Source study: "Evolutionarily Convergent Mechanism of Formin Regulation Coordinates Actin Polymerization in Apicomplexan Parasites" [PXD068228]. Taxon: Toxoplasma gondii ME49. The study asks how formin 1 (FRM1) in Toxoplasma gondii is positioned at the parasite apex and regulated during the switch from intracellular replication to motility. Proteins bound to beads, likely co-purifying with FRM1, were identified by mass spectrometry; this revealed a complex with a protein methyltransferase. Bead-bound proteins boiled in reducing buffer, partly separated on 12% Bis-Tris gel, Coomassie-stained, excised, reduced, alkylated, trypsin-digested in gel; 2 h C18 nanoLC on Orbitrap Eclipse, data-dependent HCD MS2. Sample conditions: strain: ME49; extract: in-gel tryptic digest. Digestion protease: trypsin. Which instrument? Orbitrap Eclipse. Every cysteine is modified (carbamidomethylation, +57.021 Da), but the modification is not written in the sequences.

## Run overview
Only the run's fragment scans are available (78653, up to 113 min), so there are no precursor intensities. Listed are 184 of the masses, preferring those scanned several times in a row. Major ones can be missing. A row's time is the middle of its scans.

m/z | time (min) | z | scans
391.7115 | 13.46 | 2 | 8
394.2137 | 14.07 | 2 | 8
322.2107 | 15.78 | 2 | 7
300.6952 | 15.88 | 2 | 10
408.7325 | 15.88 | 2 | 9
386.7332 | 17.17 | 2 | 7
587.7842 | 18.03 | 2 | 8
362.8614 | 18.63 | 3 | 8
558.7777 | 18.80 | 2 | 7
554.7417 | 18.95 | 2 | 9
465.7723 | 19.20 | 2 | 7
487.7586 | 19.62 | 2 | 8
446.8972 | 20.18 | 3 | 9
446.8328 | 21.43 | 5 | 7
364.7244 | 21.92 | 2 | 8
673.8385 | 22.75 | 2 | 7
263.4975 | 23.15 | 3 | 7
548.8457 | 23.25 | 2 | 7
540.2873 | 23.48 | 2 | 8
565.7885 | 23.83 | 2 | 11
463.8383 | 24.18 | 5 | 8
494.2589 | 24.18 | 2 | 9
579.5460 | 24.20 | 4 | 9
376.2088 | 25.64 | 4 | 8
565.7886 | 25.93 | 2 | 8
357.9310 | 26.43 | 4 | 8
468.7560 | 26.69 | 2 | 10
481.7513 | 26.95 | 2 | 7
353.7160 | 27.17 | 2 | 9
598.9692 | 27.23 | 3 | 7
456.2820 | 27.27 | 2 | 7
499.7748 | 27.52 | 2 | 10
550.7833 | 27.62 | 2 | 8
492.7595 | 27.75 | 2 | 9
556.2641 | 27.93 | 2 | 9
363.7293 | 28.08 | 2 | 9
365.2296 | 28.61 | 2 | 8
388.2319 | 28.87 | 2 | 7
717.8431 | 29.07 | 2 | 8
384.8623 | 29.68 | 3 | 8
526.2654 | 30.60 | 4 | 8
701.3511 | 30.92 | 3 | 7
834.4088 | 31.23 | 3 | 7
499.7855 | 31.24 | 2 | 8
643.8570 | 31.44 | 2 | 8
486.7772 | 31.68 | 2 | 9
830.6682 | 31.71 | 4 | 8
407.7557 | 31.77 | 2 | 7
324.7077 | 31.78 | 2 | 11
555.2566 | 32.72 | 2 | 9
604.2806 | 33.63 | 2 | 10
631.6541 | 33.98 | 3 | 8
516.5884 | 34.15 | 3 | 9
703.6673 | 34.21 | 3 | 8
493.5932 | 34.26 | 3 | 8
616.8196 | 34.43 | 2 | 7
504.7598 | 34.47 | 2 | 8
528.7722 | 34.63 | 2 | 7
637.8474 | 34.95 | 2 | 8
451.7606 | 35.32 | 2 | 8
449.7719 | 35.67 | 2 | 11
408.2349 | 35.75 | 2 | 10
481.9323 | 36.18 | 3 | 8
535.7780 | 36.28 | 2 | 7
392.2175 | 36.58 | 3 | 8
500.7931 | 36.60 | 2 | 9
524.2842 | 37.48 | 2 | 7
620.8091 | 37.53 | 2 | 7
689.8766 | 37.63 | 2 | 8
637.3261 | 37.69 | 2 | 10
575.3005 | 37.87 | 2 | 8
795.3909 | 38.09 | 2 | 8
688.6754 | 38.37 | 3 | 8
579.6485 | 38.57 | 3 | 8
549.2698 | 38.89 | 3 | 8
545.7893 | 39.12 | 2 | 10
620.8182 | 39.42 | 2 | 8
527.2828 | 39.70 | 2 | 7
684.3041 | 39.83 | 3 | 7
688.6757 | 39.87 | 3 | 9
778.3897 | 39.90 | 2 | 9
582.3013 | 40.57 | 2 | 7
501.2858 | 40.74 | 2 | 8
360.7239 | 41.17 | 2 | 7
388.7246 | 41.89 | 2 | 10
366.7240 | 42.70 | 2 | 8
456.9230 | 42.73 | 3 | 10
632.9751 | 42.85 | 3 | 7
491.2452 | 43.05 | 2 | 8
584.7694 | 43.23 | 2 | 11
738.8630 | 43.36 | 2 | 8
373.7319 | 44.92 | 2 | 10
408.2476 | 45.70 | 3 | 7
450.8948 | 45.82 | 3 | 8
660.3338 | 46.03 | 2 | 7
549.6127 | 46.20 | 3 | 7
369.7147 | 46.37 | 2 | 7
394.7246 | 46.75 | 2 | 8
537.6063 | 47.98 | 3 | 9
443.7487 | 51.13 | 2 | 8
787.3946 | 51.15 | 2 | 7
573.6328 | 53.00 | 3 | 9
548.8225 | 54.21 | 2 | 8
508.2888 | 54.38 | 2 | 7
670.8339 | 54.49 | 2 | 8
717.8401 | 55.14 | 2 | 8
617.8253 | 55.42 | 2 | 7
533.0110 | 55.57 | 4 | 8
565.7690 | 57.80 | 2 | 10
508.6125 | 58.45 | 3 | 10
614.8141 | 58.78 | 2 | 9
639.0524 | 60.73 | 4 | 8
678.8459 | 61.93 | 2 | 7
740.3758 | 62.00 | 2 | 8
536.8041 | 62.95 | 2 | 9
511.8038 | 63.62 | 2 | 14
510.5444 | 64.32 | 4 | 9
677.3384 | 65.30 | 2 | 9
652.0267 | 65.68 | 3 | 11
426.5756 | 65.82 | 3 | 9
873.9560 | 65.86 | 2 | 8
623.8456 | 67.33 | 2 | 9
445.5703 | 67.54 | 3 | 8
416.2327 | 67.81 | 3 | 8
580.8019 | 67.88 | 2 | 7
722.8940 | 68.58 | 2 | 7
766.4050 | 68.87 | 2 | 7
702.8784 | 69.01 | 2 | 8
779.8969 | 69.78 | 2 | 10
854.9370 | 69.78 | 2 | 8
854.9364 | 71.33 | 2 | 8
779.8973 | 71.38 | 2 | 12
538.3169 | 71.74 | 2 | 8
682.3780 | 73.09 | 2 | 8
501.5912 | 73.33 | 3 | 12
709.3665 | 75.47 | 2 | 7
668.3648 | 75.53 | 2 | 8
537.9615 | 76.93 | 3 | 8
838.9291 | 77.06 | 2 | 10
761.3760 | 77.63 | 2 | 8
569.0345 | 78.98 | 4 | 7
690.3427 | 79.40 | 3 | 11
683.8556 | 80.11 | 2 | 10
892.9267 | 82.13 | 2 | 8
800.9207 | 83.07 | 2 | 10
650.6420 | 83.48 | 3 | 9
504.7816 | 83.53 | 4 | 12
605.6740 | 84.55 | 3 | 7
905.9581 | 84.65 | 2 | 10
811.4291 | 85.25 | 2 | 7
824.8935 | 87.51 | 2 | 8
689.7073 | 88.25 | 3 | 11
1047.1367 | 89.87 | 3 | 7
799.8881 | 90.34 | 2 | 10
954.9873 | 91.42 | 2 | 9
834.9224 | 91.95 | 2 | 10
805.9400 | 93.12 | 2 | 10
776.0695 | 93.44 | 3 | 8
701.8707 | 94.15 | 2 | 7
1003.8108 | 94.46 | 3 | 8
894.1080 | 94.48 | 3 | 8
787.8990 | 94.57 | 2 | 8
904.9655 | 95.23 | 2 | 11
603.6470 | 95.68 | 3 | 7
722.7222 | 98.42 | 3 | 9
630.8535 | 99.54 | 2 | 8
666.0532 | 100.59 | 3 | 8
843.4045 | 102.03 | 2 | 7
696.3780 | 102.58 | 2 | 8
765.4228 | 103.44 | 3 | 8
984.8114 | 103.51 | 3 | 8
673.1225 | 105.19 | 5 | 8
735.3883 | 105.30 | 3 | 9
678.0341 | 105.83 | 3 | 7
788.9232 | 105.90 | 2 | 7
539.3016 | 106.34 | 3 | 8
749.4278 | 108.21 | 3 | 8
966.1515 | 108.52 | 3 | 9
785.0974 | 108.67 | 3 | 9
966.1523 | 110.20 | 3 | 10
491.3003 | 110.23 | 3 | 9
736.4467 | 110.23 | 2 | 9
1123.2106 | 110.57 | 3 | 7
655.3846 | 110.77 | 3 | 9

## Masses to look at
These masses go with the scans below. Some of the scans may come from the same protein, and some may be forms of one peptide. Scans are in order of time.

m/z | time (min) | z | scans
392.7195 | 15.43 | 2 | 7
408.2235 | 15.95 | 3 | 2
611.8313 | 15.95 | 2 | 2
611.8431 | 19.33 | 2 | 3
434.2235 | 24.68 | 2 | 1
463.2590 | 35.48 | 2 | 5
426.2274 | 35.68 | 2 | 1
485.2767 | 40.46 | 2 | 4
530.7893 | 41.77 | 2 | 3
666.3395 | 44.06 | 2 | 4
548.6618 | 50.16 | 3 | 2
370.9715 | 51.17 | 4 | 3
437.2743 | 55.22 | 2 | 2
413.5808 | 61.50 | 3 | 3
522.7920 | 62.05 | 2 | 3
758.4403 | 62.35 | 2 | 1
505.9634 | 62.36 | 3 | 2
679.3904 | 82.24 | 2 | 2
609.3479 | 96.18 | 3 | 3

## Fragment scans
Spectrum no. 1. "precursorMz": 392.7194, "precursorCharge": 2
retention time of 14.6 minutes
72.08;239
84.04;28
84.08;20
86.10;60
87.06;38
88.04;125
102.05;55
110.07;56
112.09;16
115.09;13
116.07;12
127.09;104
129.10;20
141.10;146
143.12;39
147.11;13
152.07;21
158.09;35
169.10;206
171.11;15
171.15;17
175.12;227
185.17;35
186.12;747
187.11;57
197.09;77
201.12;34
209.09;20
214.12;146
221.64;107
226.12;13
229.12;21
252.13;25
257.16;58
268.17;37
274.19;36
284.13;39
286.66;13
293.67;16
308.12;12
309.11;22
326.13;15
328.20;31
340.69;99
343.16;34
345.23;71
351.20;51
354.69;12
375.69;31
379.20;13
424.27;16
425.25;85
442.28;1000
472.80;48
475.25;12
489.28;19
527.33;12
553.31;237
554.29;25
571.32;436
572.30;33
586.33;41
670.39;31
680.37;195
Interpreted peaks: y4 442.28; a2 186.12; y5 571.32; imm. V 72.08; y5-H2O 553.31; y1 175.12; internal PA 169.10; internal PA-CO 141.10; b2 214.12; y4^2 221.64; y4-NH3 425.25; b2-NH3 197.09; y3 345.23; y2-NH3 257.16; imm. E 102.05; internal AV-CO 143.12; a1 87.06; internal PAV 268.17; y2 274.19; y1-NH3 158.09; internal VE-CO 201.12; b3 343.16; y6 670.39; y3-NH3 328.20; imm. E-H2O 84.04; y5-NH3 554.29; internal VE 229.12; y4-H2O 424.27; imm. R-NH3 112.09; internal AV 171.11; b3-NH3 326.13
Proposed peptides:
#1 NVEPAVR (confidence 99%)

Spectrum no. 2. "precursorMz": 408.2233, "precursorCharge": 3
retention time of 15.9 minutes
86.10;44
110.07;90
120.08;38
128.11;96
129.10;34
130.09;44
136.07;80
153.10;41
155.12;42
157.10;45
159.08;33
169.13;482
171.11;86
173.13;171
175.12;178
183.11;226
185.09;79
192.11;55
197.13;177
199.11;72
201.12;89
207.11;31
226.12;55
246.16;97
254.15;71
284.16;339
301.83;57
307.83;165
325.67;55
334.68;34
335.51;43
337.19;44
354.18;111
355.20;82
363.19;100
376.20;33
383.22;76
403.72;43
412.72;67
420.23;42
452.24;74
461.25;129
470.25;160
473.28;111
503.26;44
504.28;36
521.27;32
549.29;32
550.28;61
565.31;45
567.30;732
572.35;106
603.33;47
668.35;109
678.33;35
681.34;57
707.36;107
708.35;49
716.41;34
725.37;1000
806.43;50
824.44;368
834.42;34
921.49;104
Interpreted peaks: y7 725.37; y5 567.30; internal PV-CO 169.13; y8 824.44; y5^2 284.16; b2-H2O 183.11; y1 175.12; internal PV 197.13; a2 173.13; y9^3 307.83; y4 470.25; y9^2 461.25; y7-H2O^2 354.18; y6 668.35; y7-H2O 707.36; y9 921.49; y2 246.16; imm. H 110.07; b2 201.12; internal TP-CO 171.11; internal TPVG 355.20; internal PS 185.09; y3 383.22; internal TP 199.11; internal PVG 254.15; y8^2 412.72; y5-NH3 550.28; y3^2 192.11; y6-H2O^2 325.67; y8-H2O 806.43; y7-NH3 708.35; internal VG 157.10; y10-NH3^2 503.26; y8-H2O^2 403.72; y6^2 334.68; internal VG-CO 129.10; internal GT 159.08; y5-H2O 549.29
Proposed peptides:
#1 VTTPVGTPSHAR (confidence 99%)

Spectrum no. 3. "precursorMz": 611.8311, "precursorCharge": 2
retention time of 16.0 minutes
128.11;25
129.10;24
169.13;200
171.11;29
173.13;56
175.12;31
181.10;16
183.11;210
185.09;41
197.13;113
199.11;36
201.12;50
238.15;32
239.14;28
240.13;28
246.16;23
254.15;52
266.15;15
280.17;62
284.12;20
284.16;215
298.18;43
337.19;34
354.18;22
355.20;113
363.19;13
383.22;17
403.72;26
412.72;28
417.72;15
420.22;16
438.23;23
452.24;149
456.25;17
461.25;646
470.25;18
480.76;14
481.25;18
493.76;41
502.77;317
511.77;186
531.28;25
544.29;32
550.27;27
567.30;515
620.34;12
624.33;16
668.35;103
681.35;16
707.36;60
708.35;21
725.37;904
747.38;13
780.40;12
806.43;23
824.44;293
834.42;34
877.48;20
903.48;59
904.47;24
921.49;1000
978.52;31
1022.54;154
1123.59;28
Same neutral mass as scan 2, at another charge and at about the same time. Recurring here: scan 2's y4, y5, y6, y7, y8, y8^2, y9 and y9^2.
Interpreted peaks: y9 921.49; y7 725.37; y9^2 461.25; y5 567.30; y10-H2O^2 502.77; y8 824.44; b3-H2O 284.16; b2-H2O 183.11; internal PV-CO 169.13; y10^2 511.77; y10 1022.54; internal PV 197.13; internal TPVG 355.20; y6 668.35; internal TPV-H2O 280.17; y7-H2O 707.36; y9-H2O 903.48; a2 173.13; internal PVG 254.15; b2 201.12; internal TPV 298.18; internal PS 185.09; internal TP 199.11; y1 175.12; internal TP-CO 171.11; y11 1123.59; y8^2 412.72; y5-NH3 550.27; y8-H2O^2 403.72; y9-NH3 904.47; y8-H2O 806.43; y2 246.16; y7-H2O^2 354.18; y7-NH3 708.35; y4 470.25; y3 383.22; internal TP-H2O 181.10; y7^2 363.19
Proposed peptides:
#1 VTTPVGTPSHAR (confidence 99%)

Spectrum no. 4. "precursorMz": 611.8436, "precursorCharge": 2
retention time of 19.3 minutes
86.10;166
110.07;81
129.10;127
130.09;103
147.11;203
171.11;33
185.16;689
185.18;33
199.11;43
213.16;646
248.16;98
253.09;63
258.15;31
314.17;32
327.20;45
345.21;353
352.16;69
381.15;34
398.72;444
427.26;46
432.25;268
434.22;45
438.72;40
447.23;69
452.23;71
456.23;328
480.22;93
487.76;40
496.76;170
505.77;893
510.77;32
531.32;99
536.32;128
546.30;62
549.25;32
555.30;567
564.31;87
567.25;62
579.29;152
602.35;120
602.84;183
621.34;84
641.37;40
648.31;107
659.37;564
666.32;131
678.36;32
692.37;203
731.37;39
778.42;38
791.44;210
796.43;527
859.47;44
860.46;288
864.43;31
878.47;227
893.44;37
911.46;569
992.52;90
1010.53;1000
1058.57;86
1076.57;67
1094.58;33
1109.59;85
Interpreted peaks: y10 1010.53; y10^2 505.77; a2 185.16; b2 213.16; y9 911.46; y11^2 555.30; y7 659.37; y8 796.43; y8^2 398.72; y3 345.21; y9^2 456.23; b9-H2O 860.46; y4 432.25; b9 878.47; b8 791.44; y1 147.11; b7 692.37; parent-H2O^2 602.84; y10-H2O^2 496.76; imm. L/I 86.10; a5 536.32; y1-H2O 129.10; y6 602.35; y1-NH3 130.09; y5 531.32; y2 248.16; y10-H2O 992.52; b5 564.31; b11-H2O 1058.57; y11 1109.59; b6 621.34; imm. H 110.07; y9-H2O^2 447.23; internal VDH 352.16; b11 1076.57; internal DH 253.09; b4 427.26; y3-H2O 327.20; internal PT 199.11; y7-H2O 641.37; y8-H2O 778.42; internal DHGA 381.15; internal AV 171.11; internal VVD 314.17; internal AVS 258.15
Proposed peptides:
#1 IVVDHGAVSPTK (confidence 99%)

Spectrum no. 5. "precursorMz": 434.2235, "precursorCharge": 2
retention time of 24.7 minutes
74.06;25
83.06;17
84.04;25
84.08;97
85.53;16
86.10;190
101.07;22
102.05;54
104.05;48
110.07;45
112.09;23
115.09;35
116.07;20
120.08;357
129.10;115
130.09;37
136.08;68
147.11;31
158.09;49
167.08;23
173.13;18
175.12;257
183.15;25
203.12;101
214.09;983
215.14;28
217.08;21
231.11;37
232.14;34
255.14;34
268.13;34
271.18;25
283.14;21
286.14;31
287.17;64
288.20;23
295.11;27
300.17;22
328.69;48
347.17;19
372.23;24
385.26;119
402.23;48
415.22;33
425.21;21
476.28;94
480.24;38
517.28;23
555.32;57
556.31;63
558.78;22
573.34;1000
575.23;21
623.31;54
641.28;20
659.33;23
Interpreted peaks: y5 573.34; imm. F 120.08; y1 175.12; imm. L/I 86.10; y4 476.28; y5^2 287.17; y5-NH3 556.31; y5-H2O 555.32; y1-NH3 158.09; parent-CH4SO^2 402.23; imm. M 104.05; b2-CH4SO 231.11; internal PST-H2O 268.13; internal PST 286.14; internal TL 215.14; b2 295.11; y2-NH3 271.18; imm. T 74.06; y3-NH3 372.23; y2 288.20; imm. R-NH3 112.09
Proposed peptides:
#1 FM[+15.9949]PSTLR (confidence 99%)

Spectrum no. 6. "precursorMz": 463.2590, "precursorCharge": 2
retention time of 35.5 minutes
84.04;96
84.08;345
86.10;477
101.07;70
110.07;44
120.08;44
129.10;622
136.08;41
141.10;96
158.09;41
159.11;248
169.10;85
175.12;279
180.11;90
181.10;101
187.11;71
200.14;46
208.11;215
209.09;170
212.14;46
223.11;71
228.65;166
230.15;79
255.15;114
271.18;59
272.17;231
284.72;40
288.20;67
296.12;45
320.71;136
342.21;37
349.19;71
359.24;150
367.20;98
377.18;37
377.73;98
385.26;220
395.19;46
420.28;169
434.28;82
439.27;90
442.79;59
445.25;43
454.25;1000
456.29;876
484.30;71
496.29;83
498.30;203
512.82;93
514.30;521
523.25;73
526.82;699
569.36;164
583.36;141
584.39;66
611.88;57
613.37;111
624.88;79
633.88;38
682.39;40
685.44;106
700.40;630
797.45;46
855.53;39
Interpreted peaks: parent-H2O^2 454.25; y6 700.40; y4 514.30; imm. L/I 86.10; y1 175.12; internal SV-CO 159.11; y2 272.17; y3 385.26; b2-H2O 208.11; b2-NH3 209.09; y2-NH3 255.15; y5 613.37; imm. E-H2O 84.04; internal SV-H2O 169.10; y4-H2O 496.29; b5-H2O 523.25; internal SV 187.11; a1 101.07; y7 797.45; b4-NH3 395.19; b3-NH3 296.12; y1-NH3 158.09; y6-H2O 682.39
Proposed peptides:
#1 QPSVELPR (confidence 99%)

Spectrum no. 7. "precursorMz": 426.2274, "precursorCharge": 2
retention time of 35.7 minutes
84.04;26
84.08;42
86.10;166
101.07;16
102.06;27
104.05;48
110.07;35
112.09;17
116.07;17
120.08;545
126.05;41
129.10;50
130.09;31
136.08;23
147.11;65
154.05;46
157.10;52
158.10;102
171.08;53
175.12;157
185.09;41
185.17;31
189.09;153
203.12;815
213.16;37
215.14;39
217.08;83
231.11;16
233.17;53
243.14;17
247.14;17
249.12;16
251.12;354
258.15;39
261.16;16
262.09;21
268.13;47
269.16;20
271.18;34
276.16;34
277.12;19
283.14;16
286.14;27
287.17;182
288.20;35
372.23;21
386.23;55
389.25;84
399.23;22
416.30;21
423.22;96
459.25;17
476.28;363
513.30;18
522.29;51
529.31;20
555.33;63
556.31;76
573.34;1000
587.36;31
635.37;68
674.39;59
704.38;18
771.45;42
Against scan 5, this peptide measures about 15.99 Da lighter. Shared peaks include scan 5's y1, y2, y4, y5 and y5^2.
Interpreted peaks: y5 573.34; imm. F 120.08; y4 476.28; a2 251.12; y5^2 287.17; imm. L/I 86.10; y1 175.12; internal ST 189.09; y3 389.25; y5-NH3 556.31; y5-H2O 555.33; internal ST-H2O 171.08; internal PS-CO 157.10; imm. M 104.05; internal PST-H2O 268.13; internal PS 185.09; internal TL 215.14; y2 288.20; y2-NH3 271.18; internal PST 286.14; internal PSTL 399.23; y3-NH3 372.23; y6 704.38; y4-NH3 459.25; imm. R-NH3 112.09
Proposed peptides:
#1 FMPSTLR (confidence 99%)

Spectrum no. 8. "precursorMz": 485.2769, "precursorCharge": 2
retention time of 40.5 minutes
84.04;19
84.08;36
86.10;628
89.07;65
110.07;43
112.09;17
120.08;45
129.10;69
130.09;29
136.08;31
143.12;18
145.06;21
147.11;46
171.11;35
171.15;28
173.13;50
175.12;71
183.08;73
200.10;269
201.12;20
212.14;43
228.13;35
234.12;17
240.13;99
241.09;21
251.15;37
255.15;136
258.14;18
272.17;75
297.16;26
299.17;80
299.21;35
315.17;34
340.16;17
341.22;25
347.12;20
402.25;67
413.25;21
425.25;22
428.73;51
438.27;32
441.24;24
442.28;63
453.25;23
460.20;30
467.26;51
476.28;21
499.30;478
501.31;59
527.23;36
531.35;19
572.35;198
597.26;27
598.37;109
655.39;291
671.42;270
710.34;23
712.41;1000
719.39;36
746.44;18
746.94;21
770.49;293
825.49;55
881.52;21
Interpreted peaks: y8 712.41; imm. L/I 86.10; y5 499.30; y7 655.39; y2-NH3 255.15; y6 598.37; b3-H2O 240.13; y2 272.17; y1 175.12; y4 442.28; y9 825.49; internal SI-CO 173.13; internal IGG 228.13; internal IG 171.11; b4 315.17; b4-H2O 297.16; b6-H2O 453.25; y4-NH3 425.25; b2 145.06; y9^2 413.25; parent-H2O^2 476.28; internal SI 201.12; b3 258.14; internal IG-CO 143.12; imm. R-NH3 112.09
Proposed peptides:
#1 GSIGGVGGLPR (confidence 99%)
Probable co-eluting peptide: AQVVAVGLGR, 2+, precursor 485.30. Ions: b2 200.10; b3 299.17; y4 402.25; y5 501.31; y6 572.35; y7 671.42; y8 770.49

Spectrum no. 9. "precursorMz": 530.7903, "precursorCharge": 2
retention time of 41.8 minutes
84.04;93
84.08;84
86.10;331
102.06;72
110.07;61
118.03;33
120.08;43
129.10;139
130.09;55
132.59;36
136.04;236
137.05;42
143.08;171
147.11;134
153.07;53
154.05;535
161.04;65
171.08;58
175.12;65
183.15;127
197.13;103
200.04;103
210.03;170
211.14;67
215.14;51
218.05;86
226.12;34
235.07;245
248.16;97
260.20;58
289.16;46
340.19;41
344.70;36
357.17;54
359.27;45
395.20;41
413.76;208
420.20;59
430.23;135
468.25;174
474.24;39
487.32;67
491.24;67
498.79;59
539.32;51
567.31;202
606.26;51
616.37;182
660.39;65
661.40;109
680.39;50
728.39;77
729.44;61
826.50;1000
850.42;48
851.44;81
Interpreted peaks: y7 826.50; imm. L/I 86.10; b2 235.07; y7^2 413.76; internal PIEQV 567.31; y5 616.37; internal PIEQ 468.25; y1-H2O 129.10; y1 147.11; imm. E-H2O 84.04; imm. K-NH3 84.08; imm. E 102.06; y4 487.32; parent-CH4SO^2 498.79; b2-CH4SO 171.08; y2 260.20; y1-NH3 130.09; internal PIEQVL 680.39; y3 359.27; internal PIE 340.19
Proposed peptides:
#1 SM[+15.9949]PIEQVLK (confidence 99%)

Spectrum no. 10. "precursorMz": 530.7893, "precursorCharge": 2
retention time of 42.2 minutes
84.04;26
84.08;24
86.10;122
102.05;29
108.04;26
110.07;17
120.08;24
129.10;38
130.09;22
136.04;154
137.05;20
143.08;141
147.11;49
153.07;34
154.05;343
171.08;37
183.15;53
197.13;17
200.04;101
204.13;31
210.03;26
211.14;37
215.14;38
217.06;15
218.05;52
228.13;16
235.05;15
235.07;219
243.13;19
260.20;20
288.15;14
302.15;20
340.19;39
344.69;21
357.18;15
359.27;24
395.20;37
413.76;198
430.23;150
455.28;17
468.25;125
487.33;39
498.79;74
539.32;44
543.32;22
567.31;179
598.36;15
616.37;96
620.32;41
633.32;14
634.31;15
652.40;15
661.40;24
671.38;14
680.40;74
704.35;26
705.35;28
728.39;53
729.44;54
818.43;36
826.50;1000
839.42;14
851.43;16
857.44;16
Same precursor as scan 9 and at about the same time. The peaks in common include scan 9's b2, y1, y2, y3, y4, y5, y7 and y7^2.
Interpreted peaks: y7 826.50; b2 235.07; y7^2 413.76; internal PIEQV 567.31; internal PIEQ 468.25; imm. L/I 86.10; y5 616.37; parent-CH4SO^2 498.79; internal PIEQVL 680.40; internal PI-CO 183.15; y1 147.11; y4 487.33; internal PIE 340.19; y1-H2O 129.10; internal IE-CO 215.14; internal PI 211.14; b2-CH4SO 171.08; imm. E 102.05; imm. E-H2O 84.04; imm. K-NH3 84.08; y3 359.27; y1-NH3 130.09; y2 260.20; internal IE 243.13; internal QV 228.13; b2-H2O 217.06; internal EQV 357.18
Proposed peptides:
#1 SM[+15.9949]PIEQVLK (confidence 99%)

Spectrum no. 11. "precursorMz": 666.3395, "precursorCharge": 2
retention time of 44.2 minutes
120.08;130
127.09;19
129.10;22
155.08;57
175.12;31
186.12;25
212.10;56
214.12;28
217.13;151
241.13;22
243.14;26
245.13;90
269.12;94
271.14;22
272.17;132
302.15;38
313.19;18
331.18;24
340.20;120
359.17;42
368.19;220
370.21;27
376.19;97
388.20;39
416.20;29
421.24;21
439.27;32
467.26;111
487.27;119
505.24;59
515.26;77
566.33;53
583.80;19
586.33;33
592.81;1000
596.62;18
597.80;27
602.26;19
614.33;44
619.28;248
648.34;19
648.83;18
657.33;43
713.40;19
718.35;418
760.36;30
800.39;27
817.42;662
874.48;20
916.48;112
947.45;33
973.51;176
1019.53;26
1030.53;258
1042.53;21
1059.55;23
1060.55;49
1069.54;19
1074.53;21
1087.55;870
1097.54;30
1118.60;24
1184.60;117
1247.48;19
Interpreted peaks: y13^2 592.81; y12 1087.55; y8 817.42; y7 718.35; y11 1030.53; y6 619.28; internal PGGGV 368.19; y10 973.51; a2 217.13; imm. F 120.08; a6 487.27; y13 1184.60; y9 916.48; internal PGGGVV 467.26; y4 376.19; internal PGGG 269.12; b2 245.13; b6 515.26; y5 505.24; internal PG 155.08; internal PGG 212.10; b7 614.33; parent-H2O^2 657.33; b4 359.17; a5 388.20; b3 302.15; a7 586.33; y1 175.12; b5 416.20; internal VN 214.12; y8-NH3 800.39; internal VN-CO 186.12; a4 331.18; internal GGGV 271.14; b8 713.40; internal PG-CO 127.09; y6-NH3 602.26; y12-H2O 1069.54; y13-H2O^2 583.80; internal VVN 313.19
Proposed peptides:
#1 FPGGGVVVNESGGR (confidence 99%)

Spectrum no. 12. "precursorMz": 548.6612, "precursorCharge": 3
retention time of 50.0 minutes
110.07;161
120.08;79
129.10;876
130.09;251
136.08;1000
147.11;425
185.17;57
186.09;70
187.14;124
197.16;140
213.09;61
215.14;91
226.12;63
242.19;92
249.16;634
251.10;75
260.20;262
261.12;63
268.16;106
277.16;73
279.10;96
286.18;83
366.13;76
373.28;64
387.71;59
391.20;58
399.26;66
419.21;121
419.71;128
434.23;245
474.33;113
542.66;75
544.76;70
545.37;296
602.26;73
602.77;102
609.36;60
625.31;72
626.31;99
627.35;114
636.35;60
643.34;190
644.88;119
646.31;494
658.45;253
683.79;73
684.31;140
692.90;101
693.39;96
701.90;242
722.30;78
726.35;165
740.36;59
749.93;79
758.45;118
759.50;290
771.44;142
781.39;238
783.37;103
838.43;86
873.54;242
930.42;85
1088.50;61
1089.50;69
Interpreted peaks: y1-H2O 129.10; y1 147.11; y5 545.37; y7 759.50; y2 260.20; y6 658.45; y1-NH3 130.09; y8 873.54; y13^2 701.90; b6 643.34; b7 771.44; y3^2 187.14; y12^2 644.88; y14^2 758.45; b12-H2O^2 627.35; y4 474.33; internal TLA-H2O 268.16; b13^2 692.90; b6-NH3 626.31; y13-NH3^2 693.39; b2 242.19; internal TLA 286.18; y14-NH3^2 749.93; parent-H2O^3 542.66; internal LATL 399.26; y3 373.28; y11^2 609.36; b12^2 636.35
Proposed peptides:
#1 KINATDKNTLATLLK (confidence 99%)

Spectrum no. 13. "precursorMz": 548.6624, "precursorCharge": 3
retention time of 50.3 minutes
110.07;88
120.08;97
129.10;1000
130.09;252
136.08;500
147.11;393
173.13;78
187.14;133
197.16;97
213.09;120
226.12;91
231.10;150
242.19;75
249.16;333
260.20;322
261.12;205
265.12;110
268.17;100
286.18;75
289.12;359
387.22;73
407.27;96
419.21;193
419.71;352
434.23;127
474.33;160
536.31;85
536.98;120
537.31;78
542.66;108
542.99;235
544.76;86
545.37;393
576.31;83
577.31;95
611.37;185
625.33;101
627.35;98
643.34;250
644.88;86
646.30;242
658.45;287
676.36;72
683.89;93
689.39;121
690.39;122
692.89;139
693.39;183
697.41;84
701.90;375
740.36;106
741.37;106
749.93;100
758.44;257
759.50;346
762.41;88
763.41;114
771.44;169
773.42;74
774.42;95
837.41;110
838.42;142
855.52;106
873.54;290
Same precursor as scan 12 and at about the same time. Shared peaks include that scan's y4, y5, y6, y7, y8, y12^2, y13^2 and y14^2.
Interpreted peaks: y1-H2O 129.10; y5 545.37; y1 147.11; y13^2 701.90; y7 759.50; y2 260.20; y8 873.54; y6 658.45; y14^2 758.44; y1-NH3 130.09; b6 643.34; parent-NH3^3 542.99; y13-NH3^2 693.39; b7 771.44; y4 474.33; b13^2 692.89; y3^2 187.14; parent-H2O^3 542.66; b6-H2O 625.33; internal TLA-H2O 268.17; y14-NH3^2 749.93; b12-H2O^2 627.35; b11-NH3^2 577.31; b13-H2O^2 683.89; y12^2 644.88; b2 242.19; internal TLA 286.18
Proposed peptides:
#1 KINATDKNTLATLLK (confidence 99%)

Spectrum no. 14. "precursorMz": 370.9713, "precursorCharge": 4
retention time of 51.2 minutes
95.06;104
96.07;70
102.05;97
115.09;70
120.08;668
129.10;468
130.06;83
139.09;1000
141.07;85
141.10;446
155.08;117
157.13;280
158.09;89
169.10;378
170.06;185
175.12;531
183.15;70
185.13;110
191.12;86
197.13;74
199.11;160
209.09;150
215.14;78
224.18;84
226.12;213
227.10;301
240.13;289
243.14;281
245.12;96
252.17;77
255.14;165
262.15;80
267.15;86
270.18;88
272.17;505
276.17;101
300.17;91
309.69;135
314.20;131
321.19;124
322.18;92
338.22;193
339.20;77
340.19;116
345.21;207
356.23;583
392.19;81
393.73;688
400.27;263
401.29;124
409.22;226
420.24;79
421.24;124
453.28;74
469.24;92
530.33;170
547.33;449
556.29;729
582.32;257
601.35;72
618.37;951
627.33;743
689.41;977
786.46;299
Interpreted peaks: y6 689.41; y5 618.37; y7^2 393.73; imm. F 120.08; b3 356.23; y1 175.12; y2 272.17; y4 547.33; internal PA-CO 141.10; internal PA 169.10; internal PE 227.10; y7 786.46; internal PAA 240.13; b2 243.14; y3 400.27; b5 582.32; b2-NH3 226.12; y6^2 345.21; b3-H2O 338.22; internal PE-CO 199.11; internal PE-H2O 209.09; y5^2 309.69; internal IPE 340.19; internal FK 276.17; imm. E 102.05; internal IPE-H2O 322.18; y1-NH3 158.09; b3-NH3 339.20; b4 453.28; y5-NH3 601.35
Proposed peptides:
#1 NKIPELPAAFKPR (confidence 95%)

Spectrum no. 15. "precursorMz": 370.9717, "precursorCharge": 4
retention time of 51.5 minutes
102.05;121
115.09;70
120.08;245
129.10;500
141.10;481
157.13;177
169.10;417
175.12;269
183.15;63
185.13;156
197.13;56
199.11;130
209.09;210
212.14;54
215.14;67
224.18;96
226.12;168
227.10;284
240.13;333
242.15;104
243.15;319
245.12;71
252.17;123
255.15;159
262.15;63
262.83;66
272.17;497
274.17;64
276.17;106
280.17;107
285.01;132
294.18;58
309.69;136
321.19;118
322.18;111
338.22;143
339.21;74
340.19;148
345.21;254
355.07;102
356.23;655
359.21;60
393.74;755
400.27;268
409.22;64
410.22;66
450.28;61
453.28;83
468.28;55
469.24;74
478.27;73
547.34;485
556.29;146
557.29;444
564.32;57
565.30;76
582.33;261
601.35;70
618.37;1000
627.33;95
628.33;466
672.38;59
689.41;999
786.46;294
The same precursor as scan 14 and at about the same time. The peaks in common include that scan's y3, y4, y5, y5^2, y6, y6^2, y7 and y7^2.
Interpreted peaks: y5 618.37; y6 689.41; y7^2 393.74; b3 356.23; y2 272.17; y4 547.34; internal PA-CO 141.10; internal PA 169.10; internal PAA 240.13; b2 243.15; y7 786.46; internal PE 227.10; y1 175.12; y3 400.27; b5 582.33; y6^2 345.21; imm. F 120.08; internal PE-H2O 209.09; b2-NH3 226.12; y2-NH3 255.15; internal IPE 340.19; b3-H2O 338.22; y5^2 309.69; internal PE-CO 199.11; imm. E 102.05; internal IPE-H2O 322.18; internal FK 276.17; b4 453.28; b5-NH3 565.30; b3-NH3 339.21; y5-NH3 601.35; y7^3 262.83; y4^2 274.17; y8^2 450.28; y6-NH3 672.38; b5-H2O 564.32; internal KIPE 468.28
Proposed peptides:
#1 NKIPELPAAFKPR (confidence 98%)

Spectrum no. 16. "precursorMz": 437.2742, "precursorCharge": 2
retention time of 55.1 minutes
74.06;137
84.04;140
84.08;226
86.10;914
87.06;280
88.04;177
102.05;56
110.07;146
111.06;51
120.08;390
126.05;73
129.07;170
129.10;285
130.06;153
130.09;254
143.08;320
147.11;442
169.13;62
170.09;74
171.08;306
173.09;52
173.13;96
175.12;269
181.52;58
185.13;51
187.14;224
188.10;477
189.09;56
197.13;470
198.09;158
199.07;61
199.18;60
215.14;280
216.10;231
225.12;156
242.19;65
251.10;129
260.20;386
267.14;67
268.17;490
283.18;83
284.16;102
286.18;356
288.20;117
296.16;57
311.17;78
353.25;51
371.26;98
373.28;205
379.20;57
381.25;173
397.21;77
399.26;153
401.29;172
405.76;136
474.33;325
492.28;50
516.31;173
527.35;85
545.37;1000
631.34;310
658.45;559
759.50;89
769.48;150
Against scan 12, this peptide measures about 770.43 Da lighter. Recurring here: scan 12's y1, y2, y3, y4, y5, y6 and y7.
Interpreted peaks: y5 545.37; imm. L/I 86.10; y6 658.45; internal TLA-H2O 268.17; a2 188.10; internal TL-H2O 197.13; y1 147.11; y2 260.20; internal TLA 286.18; y4 474.33; y1-H2O 129.10; a1 87.06; internal TL 215.14; y1-NH3 130.09; b2 216.10; imm. K-NH3 84.08; internal TL-CO 187.14; y3 373.28; b2-H2O 198.09; internal LATL 399.26; imm. T 74.06; y7 759.50; y5-H2O 527.35; b3-H2O 311.17; y2-H2O 242.19; b2-NH3 199.07; internal AT 173.09; internal LA 185.13
Proposed peptides:
#1 NTLATLLK (confidence 99%)

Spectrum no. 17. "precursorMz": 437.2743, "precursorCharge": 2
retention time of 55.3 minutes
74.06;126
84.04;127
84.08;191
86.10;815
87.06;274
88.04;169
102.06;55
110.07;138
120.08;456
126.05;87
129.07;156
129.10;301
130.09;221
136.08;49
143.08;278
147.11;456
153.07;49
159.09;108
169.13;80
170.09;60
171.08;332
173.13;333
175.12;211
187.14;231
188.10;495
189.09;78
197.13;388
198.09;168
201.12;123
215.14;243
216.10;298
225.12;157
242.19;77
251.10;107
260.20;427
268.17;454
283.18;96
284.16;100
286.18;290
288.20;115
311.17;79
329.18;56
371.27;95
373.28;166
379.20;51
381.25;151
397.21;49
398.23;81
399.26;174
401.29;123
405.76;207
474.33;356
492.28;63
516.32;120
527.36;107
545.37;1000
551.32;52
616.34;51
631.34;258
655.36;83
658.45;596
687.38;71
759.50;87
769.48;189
Same precursor as scan 16 and at about the same time. Shared peaks include that scan's b2, y1, y2, y3, y4, y5, y6 and y7.
Interpreted peaks: y5 545.37; imm. L/I 86.10; y6 658.45; a2 188.10; y1 147.11; internal TLA-H2O 268.17; y2 260.20; internal TL-H2O 197.13; y4 474.33; y1-H2O 129.10; b2 216.10; internal TLA 286.18; a1 87.06; internal TL 215.14; internal TL-CO 187.14; y1-NH3 130.09; imm. K-NH3 84.08; internal LATL 399.26; b2-H2O 198.09; y3 373.28; imm. T 74.06; y5-H2O 527.36; y7 759.50; b3-H2O 311.17; y2-H2O 242.19; b3 329.18
Proposed peptides:
#1 NTLATLLK (confidence 99%)

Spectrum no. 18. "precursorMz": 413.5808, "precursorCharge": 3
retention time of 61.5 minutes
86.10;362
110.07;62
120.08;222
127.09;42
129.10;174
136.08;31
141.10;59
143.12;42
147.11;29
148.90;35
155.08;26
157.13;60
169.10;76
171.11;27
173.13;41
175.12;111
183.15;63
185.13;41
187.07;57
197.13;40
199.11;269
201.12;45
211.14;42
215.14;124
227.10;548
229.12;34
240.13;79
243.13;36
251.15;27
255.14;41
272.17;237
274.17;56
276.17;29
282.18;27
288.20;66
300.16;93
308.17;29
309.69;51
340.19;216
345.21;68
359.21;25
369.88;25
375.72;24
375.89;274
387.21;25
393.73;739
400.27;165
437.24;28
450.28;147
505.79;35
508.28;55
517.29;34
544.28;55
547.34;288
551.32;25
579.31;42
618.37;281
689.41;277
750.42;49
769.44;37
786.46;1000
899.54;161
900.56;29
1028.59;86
Relative to scan 14, the neutral mass is about 242.14 Da lighter. Recurring here: that scan's y3, y4, y5, y5^2, y6, y6^2, y7 and y7^2. Shifted by that mass: scan 14's b4 to 211.14 (b2 here), b5 to 340.19 (b3 here).
Interpreted peaks: y7 786.46; y7^2 393.73; internal PE 227.10; imm. L/I 86.10; y4 547.34; y5 618.37; y6 689.41; y10^3 375.89; internal PE-CO 199.11; y2 272.17; imm. F 120.08; b3 340.19; y3 400.27; y8 899.54; y8^2 450.28; internal EL-CO 215.14; y1 175.12; y9 1028.59; internal PAA 240.13; internal PA 169.10; y6^2 345.21; a2 183.15; internal PA-CO 141.10; y4^2 274.17; internal PELPA 508.28; y5^2 309.69; b2 211.14; internal PELPAA 579.31; y2-NH3 255.14; y7-NH3 769.44; internal EL 243.13; y9-H2O^2 505.79; internal FK 276.17; internal PELP 437.24; internal LPA 282.18
Proposed peptides:
#1 IPELPAAFKPR (confidence 99%)

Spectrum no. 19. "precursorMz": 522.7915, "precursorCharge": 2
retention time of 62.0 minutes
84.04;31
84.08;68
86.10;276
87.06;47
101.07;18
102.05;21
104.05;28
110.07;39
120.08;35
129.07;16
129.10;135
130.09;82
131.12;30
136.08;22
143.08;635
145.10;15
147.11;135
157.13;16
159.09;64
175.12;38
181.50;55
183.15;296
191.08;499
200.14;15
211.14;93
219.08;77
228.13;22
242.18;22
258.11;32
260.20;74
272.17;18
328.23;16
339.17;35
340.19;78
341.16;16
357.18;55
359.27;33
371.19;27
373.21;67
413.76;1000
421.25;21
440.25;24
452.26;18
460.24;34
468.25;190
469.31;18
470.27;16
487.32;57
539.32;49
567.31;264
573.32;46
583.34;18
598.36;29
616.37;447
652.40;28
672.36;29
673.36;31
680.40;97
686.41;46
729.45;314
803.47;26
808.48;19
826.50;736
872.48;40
Relative to scan 10, the neutral mass is about 16.00 Da lighter. The peaks in common include scan 10's y1, y2, y3, y4, y5, y7 and y7^2. Shifted by that mass: scan 10's b2 to 219.08.
Interpreted peaks: y7^2 413.76; y7 826.50; a2 191.08; y5 616.37; y6 729.45; internal PI-CO 183.15; imm. L/I 86.10; internal PIEQV 567.31; internal PIEQ 468.25; y1-H2O 129.10; y1 147.11; internal PIEQVL 680.40; internal PI 211.14; y1-NH3 130.09; internal PIE 340.19; b2 219.08; y2 260.20; imm. K-NH3 84.08; y4 487.32; internal EQV 357.18; internal EQV-H2O 339.17; y3 359.27; internal EQ 258.11; imm. E-H2O 84.04; y5-H2O 598.36; imm. M 104.05; internal IEQ 371.19; internal QV 228.13; imm. E 102.05; imm. Q 101.07; y4-H2O 469.31; y8-H2O^2 470.27; internal QV-CO 200.14
Proposed peptides:
#1 SMPIEQVLK (confidence 99%)

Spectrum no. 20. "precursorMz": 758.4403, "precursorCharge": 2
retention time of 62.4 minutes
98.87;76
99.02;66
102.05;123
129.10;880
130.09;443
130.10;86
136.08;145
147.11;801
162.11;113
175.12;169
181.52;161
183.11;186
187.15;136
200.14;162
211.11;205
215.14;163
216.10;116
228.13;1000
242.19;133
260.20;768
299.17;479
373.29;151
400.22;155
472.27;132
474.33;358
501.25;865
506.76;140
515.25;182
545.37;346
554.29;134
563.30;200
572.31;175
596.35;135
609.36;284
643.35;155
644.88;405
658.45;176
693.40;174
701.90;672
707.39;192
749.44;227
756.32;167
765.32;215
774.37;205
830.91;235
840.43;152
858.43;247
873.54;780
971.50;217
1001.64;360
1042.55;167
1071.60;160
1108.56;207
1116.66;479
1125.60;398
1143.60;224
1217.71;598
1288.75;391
Relative to scan 12, this peptide measures about 128.10 Da lighter. Shared peaks include scan 12's y3, y4, y5, y6, y8, y11^2, y12^2 and y13^2. Shifted by that mass, divided by the ion's charge: that scan's b6 to 515.25 (b5 here), b7 to 643.35 (b6 here), b12^2 to 572.31 (b11^2 here).
Interpreted peaks: b2 228.13; y1-H2O 129.10; y1 147.11; y8 873.54; y2 260.20; y13^2 701.90; y11 1217.71; y10 1116.66; b3 299.17; y1-NH3 130.09; y12^2 644.88; b11-H2O 1125.60; y12 1288.75; y9 1001.64; y4 474.33; y5 545.37; y11^2 609.36; b8 858.43; parent-H2O^2 749.44; b11 1143.60; b2-NH3 211.11; b11-H2O^2 563.30; b5 515.25; y6 658.45; b11^2 572.31; y13-NH3^2 693.40; b10 1042.55; internal TL 215.14; a2 200.14; b6 643.35; b4 400.22; b8-H2O 840.43; y3 373.29; internal TL-CO 187.15; y2-H2O 242.19; internal NT 216.10
Proposed peptides:
#1 INATDKNTLATLLK (confidence 99%)

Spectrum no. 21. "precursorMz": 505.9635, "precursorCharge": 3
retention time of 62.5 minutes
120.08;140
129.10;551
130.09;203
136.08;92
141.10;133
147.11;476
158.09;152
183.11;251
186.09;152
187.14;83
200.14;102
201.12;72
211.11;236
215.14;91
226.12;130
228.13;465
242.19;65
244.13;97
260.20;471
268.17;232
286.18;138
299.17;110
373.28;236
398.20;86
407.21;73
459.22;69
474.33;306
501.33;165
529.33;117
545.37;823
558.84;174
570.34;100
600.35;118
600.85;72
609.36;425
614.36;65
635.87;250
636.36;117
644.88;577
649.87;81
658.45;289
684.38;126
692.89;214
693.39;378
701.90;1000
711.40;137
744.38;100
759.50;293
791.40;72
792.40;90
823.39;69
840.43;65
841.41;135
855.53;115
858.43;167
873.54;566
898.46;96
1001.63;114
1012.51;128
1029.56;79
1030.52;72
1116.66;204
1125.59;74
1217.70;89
Same neutral mass as scan 20, in a different charge state and at about the same time. Recurring here: scan 20's y6, y8, y9, y10, y11, y11^2, y12^2 and y13^2.
Interpreted peaks: y13^2 701.90; y5 545.37; y12^2 644.88; y8 873.54; y1-H2O 129.10; y1 147.11; y2 260.20; b2 228.13; y11^2 609.36; y13-NH3^2 693.39; y4 474.33; y7 759.50; y6 658.45; y12-H2O^2 635.87; y3 373.28; b2-NH3 211.11; internal TLA-H2O 268.17; y13-H2O^2 692.89; y10 1116.66; y1-NH3 130.09; y10^2 558.84; b8 858.43; y9^2 501.33; internal NA 186.09; internal NA-CO 158.09; internal TLA 286.18; b8-NH3 841.41; y11-H2O^2 600.35; y12-NH3^2 636.36; y8-H2O 855.53; y9 1001.63; b3 299.17; a2 200.14; internal DK 244.13; internal TL 215.14; y11 1217.70; y3^2 187.14; b11-H2O 1125.59; y11-NH3^2 600.85; y2-H2O 242.19; b8-H2O 840.43
Proposed peptides:
#1 INATDKNTLATLLK (confidence 99%)

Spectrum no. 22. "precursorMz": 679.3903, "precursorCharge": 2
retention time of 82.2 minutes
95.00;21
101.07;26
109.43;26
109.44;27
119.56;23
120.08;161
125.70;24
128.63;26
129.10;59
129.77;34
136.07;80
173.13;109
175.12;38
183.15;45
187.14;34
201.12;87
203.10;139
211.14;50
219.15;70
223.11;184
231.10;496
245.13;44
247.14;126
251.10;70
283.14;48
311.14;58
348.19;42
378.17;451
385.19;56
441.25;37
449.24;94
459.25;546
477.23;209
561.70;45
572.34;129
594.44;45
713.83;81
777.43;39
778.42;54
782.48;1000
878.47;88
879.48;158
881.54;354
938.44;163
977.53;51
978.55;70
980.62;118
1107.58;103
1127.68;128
Interpreted peaks: y7 782.48; y4 459.25; b2 231.10; b3 378.17; y8 881.54; b4 477.23; imm. F 120.08; a2 203.10; y5 572.34; y10 1127.68; internal FV 247.14; y9 980.62; a4 449.24; internal FV-CO 219.15; y1-H2O 129.10; internal PI 211.14; internal PI-CO 183.15; y4-H2O 441.25; imm. Q 101.07
Proposed peptides:
#1 TEFVVPILPSQK (confidence 99%)

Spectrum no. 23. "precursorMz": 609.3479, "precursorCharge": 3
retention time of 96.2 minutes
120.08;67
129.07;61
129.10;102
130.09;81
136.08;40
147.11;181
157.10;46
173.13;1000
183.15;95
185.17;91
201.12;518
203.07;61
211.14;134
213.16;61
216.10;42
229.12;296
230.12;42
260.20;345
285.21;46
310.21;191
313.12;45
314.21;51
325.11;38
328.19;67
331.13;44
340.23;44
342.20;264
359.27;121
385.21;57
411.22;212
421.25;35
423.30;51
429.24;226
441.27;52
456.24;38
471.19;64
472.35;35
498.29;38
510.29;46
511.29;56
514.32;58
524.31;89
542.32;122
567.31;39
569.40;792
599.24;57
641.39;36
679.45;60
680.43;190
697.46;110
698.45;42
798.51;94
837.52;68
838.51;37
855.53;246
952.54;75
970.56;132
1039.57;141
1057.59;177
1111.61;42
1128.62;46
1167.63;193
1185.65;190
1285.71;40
Interpreted peaks: a2 173.13; y5 569.40; b2 201.12; y2 260.20; internal ID 229.12; internal IID 342.20; y8 855.53; b4 429.24; b4-H2O 411.22; y12-H2O 1167.63; internal PLV 310.21; y12 1185.65; y6-NH3 680.43; y1 147.11; y10 1057.59; y10-H2O 1039.57; internal PL 211.14; y9 970.56; b5 542.32; y3 359.27; y6 697.46; y1-H2O 129.10; internal PL-CO 183.15; y7 798.51; internal LV-CO 185.17; b5-H2O 524.31; y1-NH3 130.09; y9-H2O 952.54; y8-H2O 837.52; internal DLV 328.19; internal SD 203.07; internal LV 213.16; internal GA 129.07; a5 514.32; internal DLVG 385.21; internal IDLV 441.27; internal PLVL 423.30; b3 314.21; y5^2 285.21; internal VG 157.10; y11 1128.62; internal GASD 331.13; internal GAS 216.10; internal TQ 230.12; y11-NH3 1111.61; y8-NH3 838.51; b6 641.39; y4 472.35
Proposed peptides:
#1 SIIDLVGASDGTQPLVLK (confidence 99%)

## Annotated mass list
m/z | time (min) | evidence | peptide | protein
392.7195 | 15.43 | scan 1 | NVEPAVR | RON8
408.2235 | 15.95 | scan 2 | VTTPVGTPSHAR | RON8
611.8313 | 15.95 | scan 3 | VTTPVGTPSHAR | RON8
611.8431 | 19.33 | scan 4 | IVVDHGAVSPTK | RON8
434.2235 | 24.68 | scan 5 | FM[+15.9949]PSTLR | RON8
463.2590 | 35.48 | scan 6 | QPSVELPR | RON8
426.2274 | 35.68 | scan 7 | FMPSTLR | RON8
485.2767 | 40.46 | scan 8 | GSIGGVGGLPR | RON8
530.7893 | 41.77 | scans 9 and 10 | SM[+15.9949]PIEQVLK | RON8
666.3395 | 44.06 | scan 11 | FPGGGVVVNESGGR | RON8
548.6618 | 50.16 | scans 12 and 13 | KINATDKNTLATLLK | RON8
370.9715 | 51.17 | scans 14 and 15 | NKIPELPAAFKPR | RON8
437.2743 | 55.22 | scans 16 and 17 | NTLATLLK | RON8
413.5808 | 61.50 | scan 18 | IPELPAAFKPR | RON8
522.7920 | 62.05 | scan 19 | SMPIEQVLK | RON8
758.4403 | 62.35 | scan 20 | INATDKNTLATLLK | RON8
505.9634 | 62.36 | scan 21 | INATDKNTLATLLK | RON8
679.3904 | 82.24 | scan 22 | TEFVVPILPSQK | RON8
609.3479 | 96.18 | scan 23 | SIIDLVGASDGTQPLVLK | RON8

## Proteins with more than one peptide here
- Scans 1, 2, 3, 4, 5, 6, 7, 8, 9, 10, 11, 12, 13, 14, 15, 16, 17, 18, 19, 20, 21, 22 and 23: 15 peptides of Rhoptry neck protein RON8 (RON8, S8F1T4). These scans cover residues 2465-2478, 2489-2495, 2501-2508, 2514-2545, 2591-2605, 2610-2651, 2712-2718 and 2723-2735 of its 2980 residues.